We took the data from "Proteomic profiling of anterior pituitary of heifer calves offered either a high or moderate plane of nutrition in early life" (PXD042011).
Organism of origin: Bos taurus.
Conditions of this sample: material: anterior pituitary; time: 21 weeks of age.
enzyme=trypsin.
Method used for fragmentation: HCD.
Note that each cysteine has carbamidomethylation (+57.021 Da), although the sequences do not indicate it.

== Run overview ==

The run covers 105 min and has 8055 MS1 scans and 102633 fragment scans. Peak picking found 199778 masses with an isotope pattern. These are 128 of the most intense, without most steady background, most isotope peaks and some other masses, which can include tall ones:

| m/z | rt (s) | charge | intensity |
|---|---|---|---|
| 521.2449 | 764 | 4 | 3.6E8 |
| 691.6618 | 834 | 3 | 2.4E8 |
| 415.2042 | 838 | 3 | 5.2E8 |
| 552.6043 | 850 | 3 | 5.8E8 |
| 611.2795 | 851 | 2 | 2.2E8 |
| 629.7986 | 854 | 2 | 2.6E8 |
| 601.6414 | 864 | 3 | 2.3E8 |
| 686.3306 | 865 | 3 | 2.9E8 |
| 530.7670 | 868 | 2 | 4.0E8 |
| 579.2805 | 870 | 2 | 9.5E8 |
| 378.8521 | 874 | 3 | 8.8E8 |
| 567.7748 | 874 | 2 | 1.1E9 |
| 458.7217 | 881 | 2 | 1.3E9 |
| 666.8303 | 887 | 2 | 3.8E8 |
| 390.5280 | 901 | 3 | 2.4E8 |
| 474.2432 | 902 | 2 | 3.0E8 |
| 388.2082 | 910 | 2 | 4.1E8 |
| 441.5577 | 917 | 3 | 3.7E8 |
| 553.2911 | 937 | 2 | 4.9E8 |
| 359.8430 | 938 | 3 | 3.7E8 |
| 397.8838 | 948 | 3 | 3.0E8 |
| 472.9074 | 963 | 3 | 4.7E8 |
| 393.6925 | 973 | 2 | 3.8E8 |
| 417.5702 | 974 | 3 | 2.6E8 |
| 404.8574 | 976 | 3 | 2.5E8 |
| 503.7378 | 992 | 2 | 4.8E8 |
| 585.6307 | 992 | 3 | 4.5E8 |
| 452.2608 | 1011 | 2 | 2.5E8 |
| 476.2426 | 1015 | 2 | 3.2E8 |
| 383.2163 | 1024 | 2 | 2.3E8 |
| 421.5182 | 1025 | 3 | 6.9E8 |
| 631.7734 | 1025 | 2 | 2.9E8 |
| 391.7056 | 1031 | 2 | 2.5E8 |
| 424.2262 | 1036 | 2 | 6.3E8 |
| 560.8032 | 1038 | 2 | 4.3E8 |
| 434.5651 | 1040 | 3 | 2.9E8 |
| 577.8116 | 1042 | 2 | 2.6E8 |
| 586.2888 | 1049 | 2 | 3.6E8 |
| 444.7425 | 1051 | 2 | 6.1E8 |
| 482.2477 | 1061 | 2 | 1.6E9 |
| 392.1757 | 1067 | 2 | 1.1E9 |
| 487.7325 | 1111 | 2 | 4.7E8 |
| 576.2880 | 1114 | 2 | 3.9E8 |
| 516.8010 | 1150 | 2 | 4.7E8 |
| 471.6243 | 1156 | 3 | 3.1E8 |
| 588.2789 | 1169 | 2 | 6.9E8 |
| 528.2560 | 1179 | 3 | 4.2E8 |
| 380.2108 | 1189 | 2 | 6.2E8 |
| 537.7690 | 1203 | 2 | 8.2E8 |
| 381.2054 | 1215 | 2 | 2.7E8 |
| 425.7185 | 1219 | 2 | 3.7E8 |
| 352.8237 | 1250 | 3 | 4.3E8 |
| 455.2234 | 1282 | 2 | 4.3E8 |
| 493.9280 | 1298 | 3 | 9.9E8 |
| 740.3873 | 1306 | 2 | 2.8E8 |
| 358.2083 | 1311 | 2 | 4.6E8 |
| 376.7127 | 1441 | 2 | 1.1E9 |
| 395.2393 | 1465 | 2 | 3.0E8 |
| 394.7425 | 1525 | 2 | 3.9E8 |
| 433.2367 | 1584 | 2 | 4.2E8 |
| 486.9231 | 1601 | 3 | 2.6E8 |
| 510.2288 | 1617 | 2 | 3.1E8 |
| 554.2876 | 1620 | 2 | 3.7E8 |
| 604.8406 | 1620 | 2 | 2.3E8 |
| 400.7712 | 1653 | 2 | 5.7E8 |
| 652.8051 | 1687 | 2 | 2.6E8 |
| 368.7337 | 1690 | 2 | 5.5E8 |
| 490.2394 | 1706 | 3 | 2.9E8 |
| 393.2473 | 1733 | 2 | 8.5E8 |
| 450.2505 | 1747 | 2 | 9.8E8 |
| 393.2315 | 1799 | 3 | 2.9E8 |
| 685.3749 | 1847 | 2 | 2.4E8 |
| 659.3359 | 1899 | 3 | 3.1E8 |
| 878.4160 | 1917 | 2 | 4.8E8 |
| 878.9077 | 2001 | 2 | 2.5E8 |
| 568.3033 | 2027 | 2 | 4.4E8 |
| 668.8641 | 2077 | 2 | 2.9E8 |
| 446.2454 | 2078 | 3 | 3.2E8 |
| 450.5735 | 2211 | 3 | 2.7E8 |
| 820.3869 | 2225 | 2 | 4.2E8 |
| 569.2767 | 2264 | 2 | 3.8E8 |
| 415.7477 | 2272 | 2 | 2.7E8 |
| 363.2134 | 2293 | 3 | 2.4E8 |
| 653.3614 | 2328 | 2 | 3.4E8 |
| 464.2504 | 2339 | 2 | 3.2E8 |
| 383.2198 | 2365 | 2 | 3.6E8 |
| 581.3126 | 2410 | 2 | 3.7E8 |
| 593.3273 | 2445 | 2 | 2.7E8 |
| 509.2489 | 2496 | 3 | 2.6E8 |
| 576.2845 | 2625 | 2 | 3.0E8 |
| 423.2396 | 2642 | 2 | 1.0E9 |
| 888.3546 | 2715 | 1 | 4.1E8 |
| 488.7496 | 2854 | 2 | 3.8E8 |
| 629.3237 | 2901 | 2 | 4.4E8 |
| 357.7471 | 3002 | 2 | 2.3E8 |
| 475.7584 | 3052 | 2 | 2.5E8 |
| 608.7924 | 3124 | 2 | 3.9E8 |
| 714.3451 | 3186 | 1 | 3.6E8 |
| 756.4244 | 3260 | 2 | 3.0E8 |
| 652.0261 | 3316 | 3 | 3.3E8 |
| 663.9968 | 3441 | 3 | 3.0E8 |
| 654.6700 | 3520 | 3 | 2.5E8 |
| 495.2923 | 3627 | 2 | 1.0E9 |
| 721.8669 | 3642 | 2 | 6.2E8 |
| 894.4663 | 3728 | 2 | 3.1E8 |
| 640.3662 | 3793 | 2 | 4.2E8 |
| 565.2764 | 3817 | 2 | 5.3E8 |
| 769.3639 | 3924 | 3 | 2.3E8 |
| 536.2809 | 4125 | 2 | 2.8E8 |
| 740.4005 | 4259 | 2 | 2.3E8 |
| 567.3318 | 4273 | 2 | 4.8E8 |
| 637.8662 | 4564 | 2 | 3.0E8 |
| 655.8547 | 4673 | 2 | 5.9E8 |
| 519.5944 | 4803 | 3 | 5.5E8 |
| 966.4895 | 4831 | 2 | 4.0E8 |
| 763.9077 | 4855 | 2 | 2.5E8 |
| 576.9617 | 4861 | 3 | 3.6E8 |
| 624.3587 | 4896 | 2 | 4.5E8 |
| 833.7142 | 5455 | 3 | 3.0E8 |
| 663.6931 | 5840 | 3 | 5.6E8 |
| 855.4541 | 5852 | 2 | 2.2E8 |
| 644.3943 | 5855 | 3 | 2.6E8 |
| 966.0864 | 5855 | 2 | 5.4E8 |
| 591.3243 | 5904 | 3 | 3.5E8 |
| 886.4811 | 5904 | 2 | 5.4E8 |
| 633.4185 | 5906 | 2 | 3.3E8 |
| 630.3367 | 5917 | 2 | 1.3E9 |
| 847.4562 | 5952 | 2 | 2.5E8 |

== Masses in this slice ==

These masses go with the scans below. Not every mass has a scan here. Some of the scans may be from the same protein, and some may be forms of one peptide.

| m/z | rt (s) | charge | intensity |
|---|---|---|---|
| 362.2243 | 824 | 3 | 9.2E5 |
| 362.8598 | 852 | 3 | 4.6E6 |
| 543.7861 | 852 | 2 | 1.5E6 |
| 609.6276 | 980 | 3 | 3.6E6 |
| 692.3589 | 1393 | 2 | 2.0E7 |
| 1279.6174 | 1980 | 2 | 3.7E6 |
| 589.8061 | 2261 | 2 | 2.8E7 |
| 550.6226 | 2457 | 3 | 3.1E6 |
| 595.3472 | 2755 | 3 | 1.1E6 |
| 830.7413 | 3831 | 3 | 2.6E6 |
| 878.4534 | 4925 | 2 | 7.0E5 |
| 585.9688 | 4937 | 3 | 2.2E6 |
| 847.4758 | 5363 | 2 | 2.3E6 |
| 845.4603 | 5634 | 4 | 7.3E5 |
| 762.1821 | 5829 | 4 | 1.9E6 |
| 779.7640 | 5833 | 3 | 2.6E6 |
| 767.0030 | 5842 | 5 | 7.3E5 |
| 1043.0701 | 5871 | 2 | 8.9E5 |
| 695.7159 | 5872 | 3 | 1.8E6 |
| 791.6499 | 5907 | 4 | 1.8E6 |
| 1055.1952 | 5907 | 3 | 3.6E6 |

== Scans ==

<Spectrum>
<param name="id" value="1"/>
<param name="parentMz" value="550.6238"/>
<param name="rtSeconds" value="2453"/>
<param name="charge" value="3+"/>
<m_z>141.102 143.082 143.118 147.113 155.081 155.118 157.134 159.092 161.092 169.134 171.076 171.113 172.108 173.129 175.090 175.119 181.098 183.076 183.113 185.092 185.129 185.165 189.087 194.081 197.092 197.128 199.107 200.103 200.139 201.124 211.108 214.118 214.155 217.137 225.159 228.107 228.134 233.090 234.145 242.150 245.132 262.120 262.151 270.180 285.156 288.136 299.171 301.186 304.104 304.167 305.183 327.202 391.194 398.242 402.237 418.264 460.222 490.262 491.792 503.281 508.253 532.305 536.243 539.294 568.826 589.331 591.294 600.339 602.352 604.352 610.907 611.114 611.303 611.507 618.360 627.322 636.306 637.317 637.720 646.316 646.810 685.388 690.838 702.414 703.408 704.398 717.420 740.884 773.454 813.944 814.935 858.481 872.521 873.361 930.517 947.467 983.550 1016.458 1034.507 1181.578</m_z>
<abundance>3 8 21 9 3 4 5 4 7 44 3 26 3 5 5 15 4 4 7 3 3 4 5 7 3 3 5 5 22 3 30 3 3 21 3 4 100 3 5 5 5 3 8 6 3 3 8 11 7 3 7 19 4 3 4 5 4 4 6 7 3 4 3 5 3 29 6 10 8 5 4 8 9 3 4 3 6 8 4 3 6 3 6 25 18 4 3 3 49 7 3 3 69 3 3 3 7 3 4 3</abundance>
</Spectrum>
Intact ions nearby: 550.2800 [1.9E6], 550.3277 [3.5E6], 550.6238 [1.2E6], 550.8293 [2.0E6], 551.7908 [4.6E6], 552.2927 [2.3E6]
Proposed sequence: VAVAQFSDDVKVESR
Posterior probability: 0.90
Annotated peaks: 143.12 [a2], 171.11 [b2], 175.12 [y1], 262.15 [y2], 270.18 [b3], 391.19 [y3], 490.26 [y4], 591.29 [y10 2+], 600.34 [y5-H2O], 618.36 [y5], 646.32 [y11-H2O 2+], 646.81 [y11-NH3 2+], 690.84 [y12 2+], 717.42 [y6], 947.47 [y8], 1034.51 [y9], 1181.58 [y10]

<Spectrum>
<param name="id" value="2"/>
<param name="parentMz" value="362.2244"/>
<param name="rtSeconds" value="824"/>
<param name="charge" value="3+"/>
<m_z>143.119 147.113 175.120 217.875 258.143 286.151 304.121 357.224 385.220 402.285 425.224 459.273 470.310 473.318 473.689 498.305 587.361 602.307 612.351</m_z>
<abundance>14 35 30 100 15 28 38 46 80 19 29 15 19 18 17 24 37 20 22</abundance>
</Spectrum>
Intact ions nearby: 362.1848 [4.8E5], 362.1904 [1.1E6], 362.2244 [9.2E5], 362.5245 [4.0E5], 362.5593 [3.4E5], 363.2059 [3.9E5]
Proposed sequence: REVINAVRK
Posterior probability: 0.99
Annotated peaks: 147.11 [y1], 286.15 [b2], 357.22 [a3], 385.22 [b3], 402.29 [y3], 470.31 [a4], 473.32 [y4], 498.31 [b4], 587.36 [y5], 612.35 [b5]

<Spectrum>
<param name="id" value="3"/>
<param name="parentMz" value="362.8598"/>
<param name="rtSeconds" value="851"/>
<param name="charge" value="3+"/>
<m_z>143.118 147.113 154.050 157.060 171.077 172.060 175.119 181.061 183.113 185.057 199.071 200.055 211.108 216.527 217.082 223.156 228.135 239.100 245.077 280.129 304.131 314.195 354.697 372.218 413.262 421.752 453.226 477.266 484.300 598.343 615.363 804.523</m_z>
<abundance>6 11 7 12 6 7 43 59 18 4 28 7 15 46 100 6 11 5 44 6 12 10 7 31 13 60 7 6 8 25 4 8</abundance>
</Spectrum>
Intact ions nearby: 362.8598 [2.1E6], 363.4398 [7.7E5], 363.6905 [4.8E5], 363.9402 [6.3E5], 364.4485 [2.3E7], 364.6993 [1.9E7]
Proposed sequence: DEVQNAVRR
Posterior probability: 0.99
Annotated peaks: 175.12 [y1], 217.08 [a2], 228.14 [int VQ], 245.08 [b2], 314.20 [y2-NH3], 372.22 [y6 2+], 413.26 [y3-NH3], 421.75 [y7 2+], 477.27 [y8-H2O 2+], 484.30 [y4-NH3], 598.34 [y5-NH3], 615.36 [y5]

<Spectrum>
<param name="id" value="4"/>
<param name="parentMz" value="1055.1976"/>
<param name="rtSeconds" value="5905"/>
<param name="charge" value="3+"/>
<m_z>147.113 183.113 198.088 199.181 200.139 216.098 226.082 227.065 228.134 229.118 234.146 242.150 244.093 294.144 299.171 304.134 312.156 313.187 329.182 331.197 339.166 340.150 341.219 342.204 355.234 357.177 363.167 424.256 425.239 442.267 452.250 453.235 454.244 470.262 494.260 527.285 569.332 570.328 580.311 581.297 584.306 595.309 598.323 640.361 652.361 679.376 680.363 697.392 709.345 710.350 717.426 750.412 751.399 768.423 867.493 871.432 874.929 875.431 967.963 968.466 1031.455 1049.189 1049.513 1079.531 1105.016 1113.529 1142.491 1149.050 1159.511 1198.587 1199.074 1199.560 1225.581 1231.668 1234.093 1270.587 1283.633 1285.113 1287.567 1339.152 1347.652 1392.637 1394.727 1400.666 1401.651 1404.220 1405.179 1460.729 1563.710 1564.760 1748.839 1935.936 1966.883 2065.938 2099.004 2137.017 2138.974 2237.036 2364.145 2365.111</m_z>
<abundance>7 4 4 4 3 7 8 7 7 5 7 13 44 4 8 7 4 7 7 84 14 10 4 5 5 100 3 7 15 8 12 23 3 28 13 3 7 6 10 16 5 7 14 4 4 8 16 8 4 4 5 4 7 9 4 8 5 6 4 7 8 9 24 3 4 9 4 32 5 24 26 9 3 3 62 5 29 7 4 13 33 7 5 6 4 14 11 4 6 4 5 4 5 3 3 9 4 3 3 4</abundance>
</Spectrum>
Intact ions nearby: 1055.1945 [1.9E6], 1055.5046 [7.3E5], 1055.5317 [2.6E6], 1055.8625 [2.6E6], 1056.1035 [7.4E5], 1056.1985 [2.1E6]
Proposed sequence: QDLIQVAVAQYADTVRPEFYFNTYPSK
Posterior probability: 0.99
Annotated peaks: 147.11 [y1], 200.14 [int QV-CO], 216.10 [a2], 226.08 [b2-H2O], 227.07 [b2-NH3], 228.13 [int QV], 229.12 [int DL], 234.15 [y2], 242.15 [int IQ], 244.09 [b2], 299.17 [int QVA], 313.19 [y3-H2O], 329.18 [a3], 331.20 [y3], 339.17 [b3-H2O], 340.15 [b3-NH3], 341.22 [int IQV], 342.20 [int DLI], 355.23 [int LIQ], 357.18 [b3], 363.17 [int AQY], 442.27 [a4], 452.25 [b4-H2O], 453.24 [b4-NH3], 470.26 [b4], 494.26 [y4], 570.33 [a5], 580.31 [b5-H2O], 581.30 [b5-NH3], 595.31 [y5], 598.32 [b5], 679.38 [b6-H2O], 680.36 [b6-NH3], 697.39 [b6], 709.35 [y6], 750.41 [b7-H2O], 751.40 [b7-NH3], 768.42 [b7], 867.49 [b8], 874.93 [y14 2+], 875.43 [y14 2+ isotope], 967.96 [y16 2+], 968.47 [y16 2+ isotope], 1049.19 [parent-H2O 3+], 1049.51 [y17 2+], 1105.02 [y18-NH3 2+], 1113.53 [y18 2+], 1149.05 [y19 2+], 1198.59 [y20 2+], 1225.58 [y21-NH3 2+], 1234.09 [y21 2+], 1283.63 [y22 2+], 1339.15 [y23-NH3 2+], 1347.65 [y23 2+], 1392.64 [y11], 1404.22 [y24 2+], 1460.73 [y25 2+], 1748.84 [y14]

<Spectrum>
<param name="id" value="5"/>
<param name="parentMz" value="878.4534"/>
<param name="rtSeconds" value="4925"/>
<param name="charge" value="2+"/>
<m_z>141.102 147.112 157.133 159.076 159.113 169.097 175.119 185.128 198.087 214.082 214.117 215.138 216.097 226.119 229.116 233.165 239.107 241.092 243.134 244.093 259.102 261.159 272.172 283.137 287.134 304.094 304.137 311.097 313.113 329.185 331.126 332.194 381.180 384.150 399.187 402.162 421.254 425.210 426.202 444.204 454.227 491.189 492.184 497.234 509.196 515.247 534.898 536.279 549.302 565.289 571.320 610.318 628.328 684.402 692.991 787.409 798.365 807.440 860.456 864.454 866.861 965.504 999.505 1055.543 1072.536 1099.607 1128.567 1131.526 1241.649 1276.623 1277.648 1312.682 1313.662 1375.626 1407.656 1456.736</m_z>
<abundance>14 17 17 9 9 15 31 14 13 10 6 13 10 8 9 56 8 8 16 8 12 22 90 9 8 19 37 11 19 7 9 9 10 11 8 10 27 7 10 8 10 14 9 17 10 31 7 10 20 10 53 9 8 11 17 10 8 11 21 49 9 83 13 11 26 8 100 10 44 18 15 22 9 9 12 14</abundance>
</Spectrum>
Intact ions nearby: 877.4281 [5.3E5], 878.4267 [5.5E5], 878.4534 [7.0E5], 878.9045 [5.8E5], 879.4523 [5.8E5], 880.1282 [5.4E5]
Proposed sequence: ALDGSALYTGSALDFVR
Posterior probability: 0.99
Annotated peaks: 157.13 [a2], 175.12 [y1], 185.13 [b2], 198.09 [int GSA-H2O], 216.10 [int GSA], 331.13 [int DGSA], 421.25 [y3], 426.20 [b5-H2O], 444.20 [b5], 497.23 [b6-H2O], 515.25 [b6], 536.28 [y4], 610.32 [b7-H2O], 628.33 [b7], 807.44 [y7], 864.45 [y8], 965.50 [y9], 1128.57 [y10], 1241.65 [y11], 1312.68 [y12], 1456.74 [y14]

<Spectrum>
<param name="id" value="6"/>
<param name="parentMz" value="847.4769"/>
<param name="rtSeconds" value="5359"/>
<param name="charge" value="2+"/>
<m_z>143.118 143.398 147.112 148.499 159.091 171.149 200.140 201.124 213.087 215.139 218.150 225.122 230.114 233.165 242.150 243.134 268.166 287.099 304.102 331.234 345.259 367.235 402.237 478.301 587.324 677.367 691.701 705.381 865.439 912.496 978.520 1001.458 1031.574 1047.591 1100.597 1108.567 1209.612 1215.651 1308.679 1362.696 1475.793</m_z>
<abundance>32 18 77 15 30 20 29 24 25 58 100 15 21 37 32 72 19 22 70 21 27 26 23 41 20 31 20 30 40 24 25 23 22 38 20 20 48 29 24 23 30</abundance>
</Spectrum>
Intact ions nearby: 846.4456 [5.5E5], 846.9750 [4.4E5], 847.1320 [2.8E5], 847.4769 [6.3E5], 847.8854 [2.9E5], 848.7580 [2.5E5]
Proposed sequence: LGLTNFNAIRDFIAK at M+1
Posterior probability: 0.90
Annotated peaks: 143.12 [a2], 147.11 [y1], 200.14 [y2-H2O], 201.12 [y2-NH3], 218.15 [y2], 331.23 [y3], 367.24 [b4-H2O], 478.30 [y4], 705.38 [y12 2+], 1047.59 [y9], 1215.65 [b11], 1362.70 [b12], 1475.79 [b13]

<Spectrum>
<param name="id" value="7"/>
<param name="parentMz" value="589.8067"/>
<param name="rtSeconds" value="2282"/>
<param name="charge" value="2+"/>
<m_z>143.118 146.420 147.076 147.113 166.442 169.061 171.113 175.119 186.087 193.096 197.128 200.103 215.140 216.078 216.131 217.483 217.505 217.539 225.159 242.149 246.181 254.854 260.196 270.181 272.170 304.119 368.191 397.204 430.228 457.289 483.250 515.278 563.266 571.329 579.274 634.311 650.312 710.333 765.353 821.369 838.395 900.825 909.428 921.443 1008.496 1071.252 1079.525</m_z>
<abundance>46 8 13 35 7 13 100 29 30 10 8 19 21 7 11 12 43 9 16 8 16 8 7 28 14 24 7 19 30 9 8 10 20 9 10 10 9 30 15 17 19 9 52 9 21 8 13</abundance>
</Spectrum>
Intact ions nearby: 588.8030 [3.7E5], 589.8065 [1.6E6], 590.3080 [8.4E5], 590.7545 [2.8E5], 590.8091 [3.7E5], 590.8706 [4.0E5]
Against scan 1, this peptide measures about 471.25 Da lighter. Shared peaks include that scan's b2 and b3. Moved by the same mass: scan 1's y5 to 147.11 (y1 here), y9 to 563.27 (y5 here), y10 to 710.33 (y6 here).
Proposed sequence: VAVAQFSDDVK
Posterior probability: 0.99
Annotated peaks: 143.12 [a2], 147.11 [y1], 171.11 [b2], 200.10 [int AQ], 242.15 [int AVA], 246.18 [y2], 270.18 [b3], 563.27 [y5], 710.33 [y6], 821.37 [y7-NH3], 838.40 [y7], 909.43 [y8], 1008.50 [y9], 1079.53 [y10]

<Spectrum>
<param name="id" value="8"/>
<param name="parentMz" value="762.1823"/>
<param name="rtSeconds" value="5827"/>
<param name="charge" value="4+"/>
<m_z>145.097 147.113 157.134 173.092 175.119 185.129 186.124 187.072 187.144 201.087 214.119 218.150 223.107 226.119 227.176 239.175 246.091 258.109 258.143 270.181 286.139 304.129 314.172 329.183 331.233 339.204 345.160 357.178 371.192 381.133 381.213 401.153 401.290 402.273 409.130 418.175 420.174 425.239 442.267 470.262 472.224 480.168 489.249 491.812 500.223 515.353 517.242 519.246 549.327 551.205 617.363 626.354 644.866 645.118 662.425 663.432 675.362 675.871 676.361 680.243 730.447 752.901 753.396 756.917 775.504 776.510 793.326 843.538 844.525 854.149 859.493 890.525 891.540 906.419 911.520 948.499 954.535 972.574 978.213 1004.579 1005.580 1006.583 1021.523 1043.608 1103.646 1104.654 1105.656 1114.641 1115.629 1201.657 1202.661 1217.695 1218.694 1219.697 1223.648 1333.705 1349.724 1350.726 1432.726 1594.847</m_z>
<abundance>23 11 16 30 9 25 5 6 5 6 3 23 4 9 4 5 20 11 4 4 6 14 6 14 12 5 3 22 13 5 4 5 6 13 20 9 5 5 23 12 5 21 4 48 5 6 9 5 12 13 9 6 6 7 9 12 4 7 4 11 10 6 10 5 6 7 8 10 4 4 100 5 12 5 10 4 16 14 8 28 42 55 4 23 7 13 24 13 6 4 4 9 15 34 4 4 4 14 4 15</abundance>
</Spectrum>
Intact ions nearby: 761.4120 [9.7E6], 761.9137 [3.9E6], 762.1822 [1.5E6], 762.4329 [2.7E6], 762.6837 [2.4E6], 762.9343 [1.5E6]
Proposed sequence: IAEGVPQLLIVLTADRSGDDVRGPSVVLR
Posterior probability: 0.90
Annotated peaks: 157.13 [a2], 175.12 [y1], 185.13 [b2], 258.11 [int AEG], 286.14 [int EGV], 314.17 [b3], 339.20 [int PQL], 357.18 [int AEGV], 371.19 [b4], 442.27 [a5], 470.26 [b5], 491.81 [y9 2+], 549.33 [y10 2+], 756.92 [y14 2+], 859.49 [y24 3+], 911.52 [y26 3+], 948.50 [y18-NH3 2+], 954.54 [y27 3+], 978.21 [y28 3+]
Likely co-fragmented peptide: TAMNVNDLFLAIAK (2+, m/z 760.91): 147.11 [y1], 173.09 [b2], 218.15 [y2], 331.23 [y3], 402.27 [y4], 418.18 [b4], 515.35 [y5], 517.24 [b5], 662.43 [y6], 775.50 [y7], 1004.58 [y9], 1103.65 [y10], 1217.70 [y11]

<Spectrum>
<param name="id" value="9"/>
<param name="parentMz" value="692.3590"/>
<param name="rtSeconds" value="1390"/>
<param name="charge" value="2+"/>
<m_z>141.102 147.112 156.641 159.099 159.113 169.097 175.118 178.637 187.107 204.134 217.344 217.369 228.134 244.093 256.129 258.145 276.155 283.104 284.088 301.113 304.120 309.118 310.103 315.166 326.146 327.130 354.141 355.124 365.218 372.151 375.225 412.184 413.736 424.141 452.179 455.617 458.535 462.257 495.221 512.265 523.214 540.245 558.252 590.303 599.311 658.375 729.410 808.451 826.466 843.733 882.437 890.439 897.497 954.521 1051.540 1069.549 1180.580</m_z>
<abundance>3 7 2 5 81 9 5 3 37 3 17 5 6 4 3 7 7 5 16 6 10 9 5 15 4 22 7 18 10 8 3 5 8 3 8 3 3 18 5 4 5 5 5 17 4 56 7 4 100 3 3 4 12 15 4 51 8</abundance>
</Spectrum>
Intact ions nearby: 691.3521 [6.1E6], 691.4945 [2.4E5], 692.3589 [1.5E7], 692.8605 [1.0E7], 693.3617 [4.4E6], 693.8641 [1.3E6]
Proposed sequence: SVQN(deam)GAPAPVSVEK
Posterior probability: 0.99
Annotated peaks: 147.11 [y1], 159.11 [a2], 169.10 [b2-H2O], 187.11 [b2], 228.13 [int VQ], 244.09 [int QN(deam)], 258.15 [y2-H2O], 276.16 [y2], 301.11 [int QN(deam)G], 315.17 [b3], 365.22 [int PAPV], 372.15 [int QN(deam)GA], 375.23 [y3], 412.18 [b4-H2O], 413.74 [y8 2+], 462.26 [y4], 540.25 [b6-H2O], 558.25 [b6], 590.30 [y12-H2O 2+], 599.31 [y12 2+], 658.38 [y6], 729.41 [y7], 808.45 [y8-H2O], 826.47 [y8], 897.50 [y9], 954.52 [y10], 1051.54 [y11-H2O], 1069.55 [y11], 1180.58 [y12-NH3]

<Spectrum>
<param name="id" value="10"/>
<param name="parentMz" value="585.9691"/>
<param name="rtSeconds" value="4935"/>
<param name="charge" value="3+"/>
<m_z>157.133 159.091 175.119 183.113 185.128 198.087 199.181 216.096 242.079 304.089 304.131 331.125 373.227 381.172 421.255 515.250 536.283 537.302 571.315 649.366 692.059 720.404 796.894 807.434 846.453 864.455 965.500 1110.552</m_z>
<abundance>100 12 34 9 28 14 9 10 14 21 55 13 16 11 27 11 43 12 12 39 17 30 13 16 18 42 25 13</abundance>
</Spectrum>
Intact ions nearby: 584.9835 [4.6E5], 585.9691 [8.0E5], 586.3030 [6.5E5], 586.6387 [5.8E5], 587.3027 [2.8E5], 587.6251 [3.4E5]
The same neutral mass as scan 5, at another charge and at about the same time. Shared peaks include scan 5's b2, b6, y1, y3, y4, y7, y8 and y9.
Proposed sequence: ALDGSALYTGSALDFVR
Posterior probability: 0.99
Annotated peaks: 157.13 [a2], 175.12 [y1], 185.13 [b2], 198.09 [int GSA-H2O], 216.10 [int GSA], 331.13 [int DGSA], 421.26 [y3], 515.25 [b6], 536.28 [y4], 649.37 [y5], 720.40 [y6], 807.43 [y7], 846.45 [y8-H2O], 864.46 [y8], 965.50 [y9], 1110.55 [y10-H2O]

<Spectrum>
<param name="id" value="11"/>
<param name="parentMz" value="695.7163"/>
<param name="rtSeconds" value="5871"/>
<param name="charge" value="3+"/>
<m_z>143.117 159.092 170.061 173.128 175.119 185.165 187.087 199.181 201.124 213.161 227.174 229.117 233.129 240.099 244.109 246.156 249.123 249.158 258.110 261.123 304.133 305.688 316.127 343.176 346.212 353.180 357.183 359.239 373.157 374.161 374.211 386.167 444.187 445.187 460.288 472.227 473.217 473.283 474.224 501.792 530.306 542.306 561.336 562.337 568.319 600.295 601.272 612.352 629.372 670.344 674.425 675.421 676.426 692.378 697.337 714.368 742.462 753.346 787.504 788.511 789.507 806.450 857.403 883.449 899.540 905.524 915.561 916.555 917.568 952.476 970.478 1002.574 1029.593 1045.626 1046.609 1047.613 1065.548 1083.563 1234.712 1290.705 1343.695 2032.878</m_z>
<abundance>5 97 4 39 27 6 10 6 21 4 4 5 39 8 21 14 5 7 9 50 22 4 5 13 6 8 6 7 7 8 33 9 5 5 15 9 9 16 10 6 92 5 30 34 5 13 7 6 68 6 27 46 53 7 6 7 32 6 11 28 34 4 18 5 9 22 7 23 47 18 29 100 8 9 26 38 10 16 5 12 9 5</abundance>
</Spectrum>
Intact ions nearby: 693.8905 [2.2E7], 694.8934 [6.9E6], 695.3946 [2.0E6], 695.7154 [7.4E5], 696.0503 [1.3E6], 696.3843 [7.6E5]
Proposed sequence: SLGDVQEQLLPYIVGVAQR
Posterior probability: 0.98
Annotated peaks: 173.13 [a2], 175.12 [y1], 201.12 [b2], 357.18 [y3-NH3], 374.21 [y3], 386.17 [int QEQ], 473.28 [y4], 501.79 [y9 2+], 530.31 [y5], 600.30 [b6], 612.35 [y6-NH3], 629.37 [y6], 742.46 [y7], 857.40 [b8], 905.52 [y8], 952.48 [b9-H2O], 970.48 [b9], 1002.57 [y9], 1065.55 [b10-H2O], 1083.56 [b10], 1343.70 [b12]

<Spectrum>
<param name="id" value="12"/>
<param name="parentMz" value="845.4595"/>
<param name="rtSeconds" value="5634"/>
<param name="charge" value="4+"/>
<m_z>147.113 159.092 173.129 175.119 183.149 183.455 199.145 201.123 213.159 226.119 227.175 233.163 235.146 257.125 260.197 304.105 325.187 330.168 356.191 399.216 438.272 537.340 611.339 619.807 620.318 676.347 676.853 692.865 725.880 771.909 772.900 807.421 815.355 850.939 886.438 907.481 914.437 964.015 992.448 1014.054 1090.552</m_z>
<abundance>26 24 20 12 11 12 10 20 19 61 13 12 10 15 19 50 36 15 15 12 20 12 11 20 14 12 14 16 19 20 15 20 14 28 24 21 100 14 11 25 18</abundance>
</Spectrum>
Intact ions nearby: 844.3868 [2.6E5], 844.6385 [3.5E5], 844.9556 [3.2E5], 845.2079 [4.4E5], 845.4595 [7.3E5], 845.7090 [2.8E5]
Proposed sequence: AGGSRAEEGVPQVLVLISAGPSSDEIRDGVVALK at M+2
Posterior probability: 0.90
Annotated peaks: 147.11 [y1], 226.12 [int AGP], 260.20 [y2], 325.19 [int VPQ], 438.27 [int PQVL], 537.34 [int PQVLV], 619.81 [b13 2+], 676.35 [b14 2+], 676.85 [b14 2+ isotope], 725.88 [b15 2+], 771.91 [y15 2+], 807.42 [y16 2+], 815.36 [b9], 850.94 [y17 2+], 886.44 [a10], 907.48 [y18 2+], 914.44 [b10], 964.02 [y19 2+]

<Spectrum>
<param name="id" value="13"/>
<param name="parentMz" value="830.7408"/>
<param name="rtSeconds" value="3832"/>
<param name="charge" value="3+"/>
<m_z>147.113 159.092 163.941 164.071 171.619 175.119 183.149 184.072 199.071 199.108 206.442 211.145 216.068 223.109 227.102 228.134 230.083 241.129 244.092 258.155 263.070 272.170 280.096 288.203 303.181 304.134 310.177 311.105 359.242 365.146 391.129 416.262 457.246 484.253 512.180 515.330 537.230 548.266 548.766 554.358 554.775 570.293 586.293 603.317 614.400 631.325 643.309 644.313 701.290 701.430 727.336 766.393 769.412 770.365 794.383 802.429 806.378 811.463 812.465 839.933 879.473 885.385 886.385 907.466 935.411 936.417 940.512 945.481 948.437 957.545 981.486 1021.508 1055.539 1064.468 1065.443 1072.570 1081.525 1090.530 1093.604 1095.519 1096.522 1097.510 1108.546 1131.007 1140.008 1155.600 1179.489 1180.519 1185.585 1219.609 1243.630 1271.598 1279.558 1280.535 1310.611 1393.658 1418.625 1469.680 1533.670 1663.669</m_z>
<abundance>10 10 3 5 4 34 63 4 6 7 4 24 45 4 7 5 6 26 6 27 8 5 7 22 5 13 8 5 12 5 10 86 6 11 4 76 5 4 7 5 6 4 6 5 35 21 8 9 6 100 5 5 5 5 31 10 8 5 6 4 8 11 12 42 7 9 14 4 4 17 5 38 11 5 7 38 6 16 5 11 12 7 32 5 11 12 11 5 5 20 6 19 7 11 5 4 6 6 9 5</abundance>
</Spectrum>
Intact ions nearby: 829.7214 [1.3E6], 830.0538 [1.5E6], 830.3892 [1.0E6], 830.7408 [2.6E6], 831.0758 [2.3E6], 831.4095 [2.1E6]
Proposed sequence: TRPEFYLNSYM(ox)DQQSVVGAIR
Posterior probability: 0.99
Annotated peaks: 175.12 [y1], 199.11 [int PE-CO], 227.10 [int PE], 228.13 [int LN], 241.13 [b2-NH3], 244.09 [int DQ], 258.16 [b2], 263.07 [int M(ox)D], 288.20 [y2], 311.11 [int YM(ox)], 359.24 [y3], 365.15 [int NSY], 391.13 [int M(ox)DQ], 416.26 [y4], 484.25 [b4], 512.18 [int NSYM(ox)], 515.33 [y5], 554.78 [b9 2+], 614.40 [y6], 631.33 [b5], 701.43 [y7], 766.39 [a6], 794.38 [b6], 812.47 [y8-NH3], 879.47 [a7], 886.39 [b14-H2O 2+], 907.47 [b7], 940.51 [y9-NH3], 957.55 [y9], 1021.51 [b8], 1055.54 [y10-NH3], 1072.57 [y10], 1090.53 [b9-H2O], 1108.55 [b9], 1219.61 [y11], 1271.60 [b10], 1418.63 [b11], 1533.67 [b12]

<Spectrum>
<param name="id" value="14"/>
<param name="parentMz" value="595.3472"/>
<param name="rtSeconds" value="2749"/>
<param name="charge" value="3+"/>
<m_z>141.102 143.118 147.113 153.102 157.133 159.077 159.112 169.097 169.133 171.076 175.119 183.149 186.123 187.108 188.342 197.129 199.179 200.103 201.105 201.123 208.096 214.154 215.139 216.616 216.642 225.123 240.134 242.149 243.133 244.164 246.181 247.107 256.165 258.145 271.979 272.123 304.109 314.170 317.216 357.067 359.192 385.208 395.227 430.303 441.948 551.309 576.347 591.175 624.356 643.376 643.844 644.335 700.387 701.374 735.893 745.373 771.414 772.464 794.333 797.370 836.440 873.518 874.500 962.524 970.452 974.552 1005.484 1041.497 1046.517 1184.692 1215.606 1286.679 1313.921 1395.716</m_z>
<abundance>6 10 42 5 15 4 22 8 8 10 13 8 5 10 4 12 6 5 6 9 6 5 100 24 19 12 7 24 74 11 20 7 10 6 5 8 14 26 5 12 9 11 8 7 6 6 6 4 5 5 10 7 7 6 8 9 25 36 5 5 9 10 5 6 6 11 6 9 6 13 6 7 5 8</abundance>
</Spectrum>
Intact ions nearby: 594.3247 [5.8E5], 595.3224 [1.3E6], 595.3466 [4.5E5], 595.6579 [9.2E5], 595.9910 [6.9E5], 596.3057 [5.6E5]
Proposed sequence: LQASVTPLTTPVVSSKR
Posterior probability: 0.90
Annotated peaks: 175.12 [y1], 214.15 [a2], 225.12 [b2-NH3], 242.15 [b2], 576.35 [y5], 643.38 [y12 2+], 772.46 [y7], 873.52 [y8], 974.55 [y9], 1184.69 [y11]
Likely co-fragmented peptide: LEAAIADAEQRGELAVK (3+, m/z 595.32): 147.11 [y1], 243.13 [b2], 246.18 [y2], 314.17 [b3], 317.22 [y3], 385.21 [b4], 430.30 [y4]

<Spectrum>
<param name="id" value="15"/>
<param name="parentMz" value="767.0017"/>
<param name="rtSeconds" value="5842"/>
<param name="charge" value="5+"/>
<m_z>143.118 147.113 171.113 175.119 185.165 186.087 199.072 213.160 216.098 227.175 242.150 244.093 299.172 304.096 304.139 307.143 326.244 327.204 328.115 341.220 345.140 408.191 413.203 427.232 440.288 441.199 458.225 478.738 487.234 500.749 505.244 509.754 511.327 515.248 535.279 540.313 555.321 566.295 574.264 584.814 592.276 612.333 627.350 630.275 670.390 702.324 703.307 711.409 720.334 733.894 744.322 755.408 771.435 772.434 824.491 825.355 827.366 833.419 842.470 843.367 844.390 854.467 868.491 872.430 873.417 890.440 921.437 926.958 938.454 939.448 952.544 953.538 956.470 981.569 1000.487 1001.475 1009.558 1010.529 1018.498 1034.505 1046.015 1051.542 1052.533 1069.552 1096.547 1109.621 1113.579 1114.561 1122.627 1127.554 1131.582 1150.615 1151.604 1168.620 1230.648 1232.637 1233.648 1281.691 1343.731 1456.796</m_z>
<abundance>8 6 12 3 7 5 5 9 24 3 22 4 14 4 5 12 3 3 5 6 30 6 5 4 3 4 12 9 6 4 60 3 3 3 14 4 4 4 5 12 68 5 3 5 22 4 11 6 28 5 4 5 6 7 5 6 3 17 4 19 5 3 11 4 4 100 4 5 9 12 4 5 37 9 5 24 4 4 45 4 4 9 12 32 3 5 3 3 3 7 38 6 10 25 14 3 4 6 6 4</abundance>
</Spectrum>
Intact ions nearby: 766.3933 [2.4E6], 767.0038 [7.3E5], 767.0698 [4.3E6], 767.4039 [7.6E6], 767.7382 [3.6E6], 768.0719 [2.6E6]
Proposed sequence: LEIRQDLIQVAVAQYADTVRPEFYFNTYPSKR
Posterior probability: 0.60
Annotated peaks: 175.12 [y1], 555.32 [b9 2+], 755.41 [b6], 868.49 [b7], 981.57 [b8], 1046.02 [y17 2+], 1109.62 [b9], 1127.55 [y18 2+]
Likely co-fragmented peptide: GAGSYTIMVLFADQATPTSPIR (3+, m/z 766.06): 186.09 [b3], 670.39 [y6], 771.44 [y7], 842.47 [y8]

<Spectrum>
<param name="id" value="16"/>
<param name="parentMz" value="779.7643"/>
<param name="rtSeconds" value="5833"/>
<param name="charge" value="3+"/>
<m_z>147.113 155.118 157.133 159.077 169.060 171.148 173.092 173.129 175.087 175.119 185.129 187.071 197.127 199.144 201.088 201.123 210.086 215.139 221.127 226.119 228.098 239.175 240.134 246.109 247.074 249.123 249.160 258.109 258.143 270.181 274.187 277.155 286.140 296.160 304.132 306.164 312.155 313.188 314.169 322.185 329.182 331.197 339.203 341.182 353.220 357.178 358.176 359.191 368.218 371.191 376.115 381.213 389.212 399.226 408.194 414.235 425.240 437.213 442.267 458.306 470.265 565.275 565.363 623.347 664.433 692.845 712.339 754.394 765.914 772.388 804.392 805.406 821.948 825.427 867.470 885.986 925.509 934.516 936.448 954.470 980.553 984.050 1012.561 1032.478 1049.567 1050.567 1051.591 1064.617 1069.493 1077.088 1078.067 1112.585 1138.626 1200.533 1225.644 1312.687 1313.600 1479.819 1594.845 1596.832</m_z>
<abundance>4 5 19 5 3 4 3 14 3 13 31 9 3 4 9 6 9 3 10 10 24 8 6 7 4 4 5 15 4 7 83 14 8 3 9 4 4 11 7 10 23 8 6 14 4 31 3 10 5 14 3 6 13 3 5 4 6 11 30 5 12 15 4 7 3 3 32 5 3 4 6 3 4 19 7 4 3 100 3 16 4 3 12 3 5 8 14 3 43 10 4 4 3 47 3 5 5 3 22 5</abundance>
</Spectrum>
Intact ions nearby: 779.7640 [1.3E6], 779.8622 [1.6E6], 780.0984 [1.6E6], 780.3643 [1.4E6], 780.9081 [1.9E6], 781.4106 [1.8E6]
Against scan 8, the neutral mass is about 708.43 Da lighter. The peaks in common include scan 8's b2, b3, b4, b5 and y1.
Proposed sequence: IAEGVPQLLIVLTADRSGDDVR
Posterior probability: 0.99
Annotated peaks: 157.13 [a2], 175.12 [y1], 185.13 [b2], 258.11 [int AEG], 274.19 [y2], 286.14 [int EGV], 296.16 [b3-H2O], 314.17 [b3], 339.20 [int PQL], 357.18 [int AEGV], 371.19 [b4], 389.21 [y3], 442.27 [a5], 470.27 [b5], 804.39 [y7], 821.95 [y15 2+], 885.99 [y16 2+], 925.51 [y17-H2O 2+], 934.52 [y17 2+], 984.05 [y18 2+], 1012.56 [y19 2+], 1077.09 [y20 2+], 1112.59 [y21 2+]

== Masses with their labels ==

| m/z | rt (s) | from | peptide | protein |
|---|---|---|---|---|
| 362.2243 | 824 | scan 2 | REVINAVRK | COL6A3 |
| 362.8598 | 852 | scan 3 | DEVQNAVRR | COL6A3 |
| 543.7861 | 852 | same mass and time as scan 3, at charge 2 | DEVQNAVRR | COL6A3 |
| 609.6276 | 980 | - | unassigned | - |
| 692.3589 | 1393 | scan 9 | SVQN(deam)GAPAPVSVEK | COL6A3 |
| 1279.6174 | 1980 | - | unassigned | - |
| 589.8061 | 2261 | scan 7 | VAVAQFSDDVK | COL6A3 |
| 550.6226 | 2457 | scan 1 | VAVAQFSDDVKVESR | COL6A3 |
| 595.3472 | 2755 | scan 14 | LQASVTPLTTPVVSSKR | COL6A3 |
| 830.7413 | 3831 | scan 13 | TRPEFYLNSYM(ox)DQQSVVGAIR | COL6A3 |
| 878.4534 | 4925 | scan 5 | ALDGSALYTGSALDFVR | COL6A3 |
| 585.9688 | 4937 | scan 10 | ALDGSALYTGSALDFVR | COL6A3 |
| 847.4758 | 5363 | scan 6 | LGLTNFNAIRDFIAK at M+1 | COL6A3 |
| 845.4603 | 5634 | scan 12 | AGGSRAEEGVPQVLVLISAGPSSDEIRDGVVALK at M+2 | COL6A3 |
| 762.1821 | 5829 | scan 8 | IAEGVPQLLIVLTADRSGDDVRGPSVVLR | COL6A3 |
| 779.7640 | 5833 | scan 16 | IAEGVPQLLIVLTADRSGDDVR | COL6A3 |
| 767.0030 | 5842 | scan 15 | LEIRQDLIQVAVAQYADTVRPEFYFNTYPSKR (uncertain) | COL6A3, if the peptide is right |
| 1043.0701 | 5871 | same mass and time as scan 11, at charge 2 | SLGDVQEQLLPYIVGVAQR | COL6A3 |
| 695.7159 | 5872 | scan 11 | SLGDVQEQLLPYIVGVAQR | COL6A3 |
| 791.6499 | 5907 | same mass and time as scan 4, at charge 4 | QDLIQVAVAQYADTVRPEFYFNTYPSK | COL6A3 |
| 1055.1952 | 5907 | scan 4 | QDLIQVAVAQYADTVRPEFYFNTYPSK | COL6A3 |

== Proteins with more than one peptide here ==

- Scans 1, 2, 3, 4, 5, 6, 7, 8, 9, 10, 11, 12, 13, 14 and 16: 14 peptides of Collagen type VI alpha 3 chain (COL6A3, A0AAA9TAB4). These scans cover residues 166-199, 236-254, 285-299, 308-343, 346-362, 704-718, 844-857, 905-925, 957-985, 1045-1061 and 1122-1130 of its 3061 residues. Scan 15 may belong here too.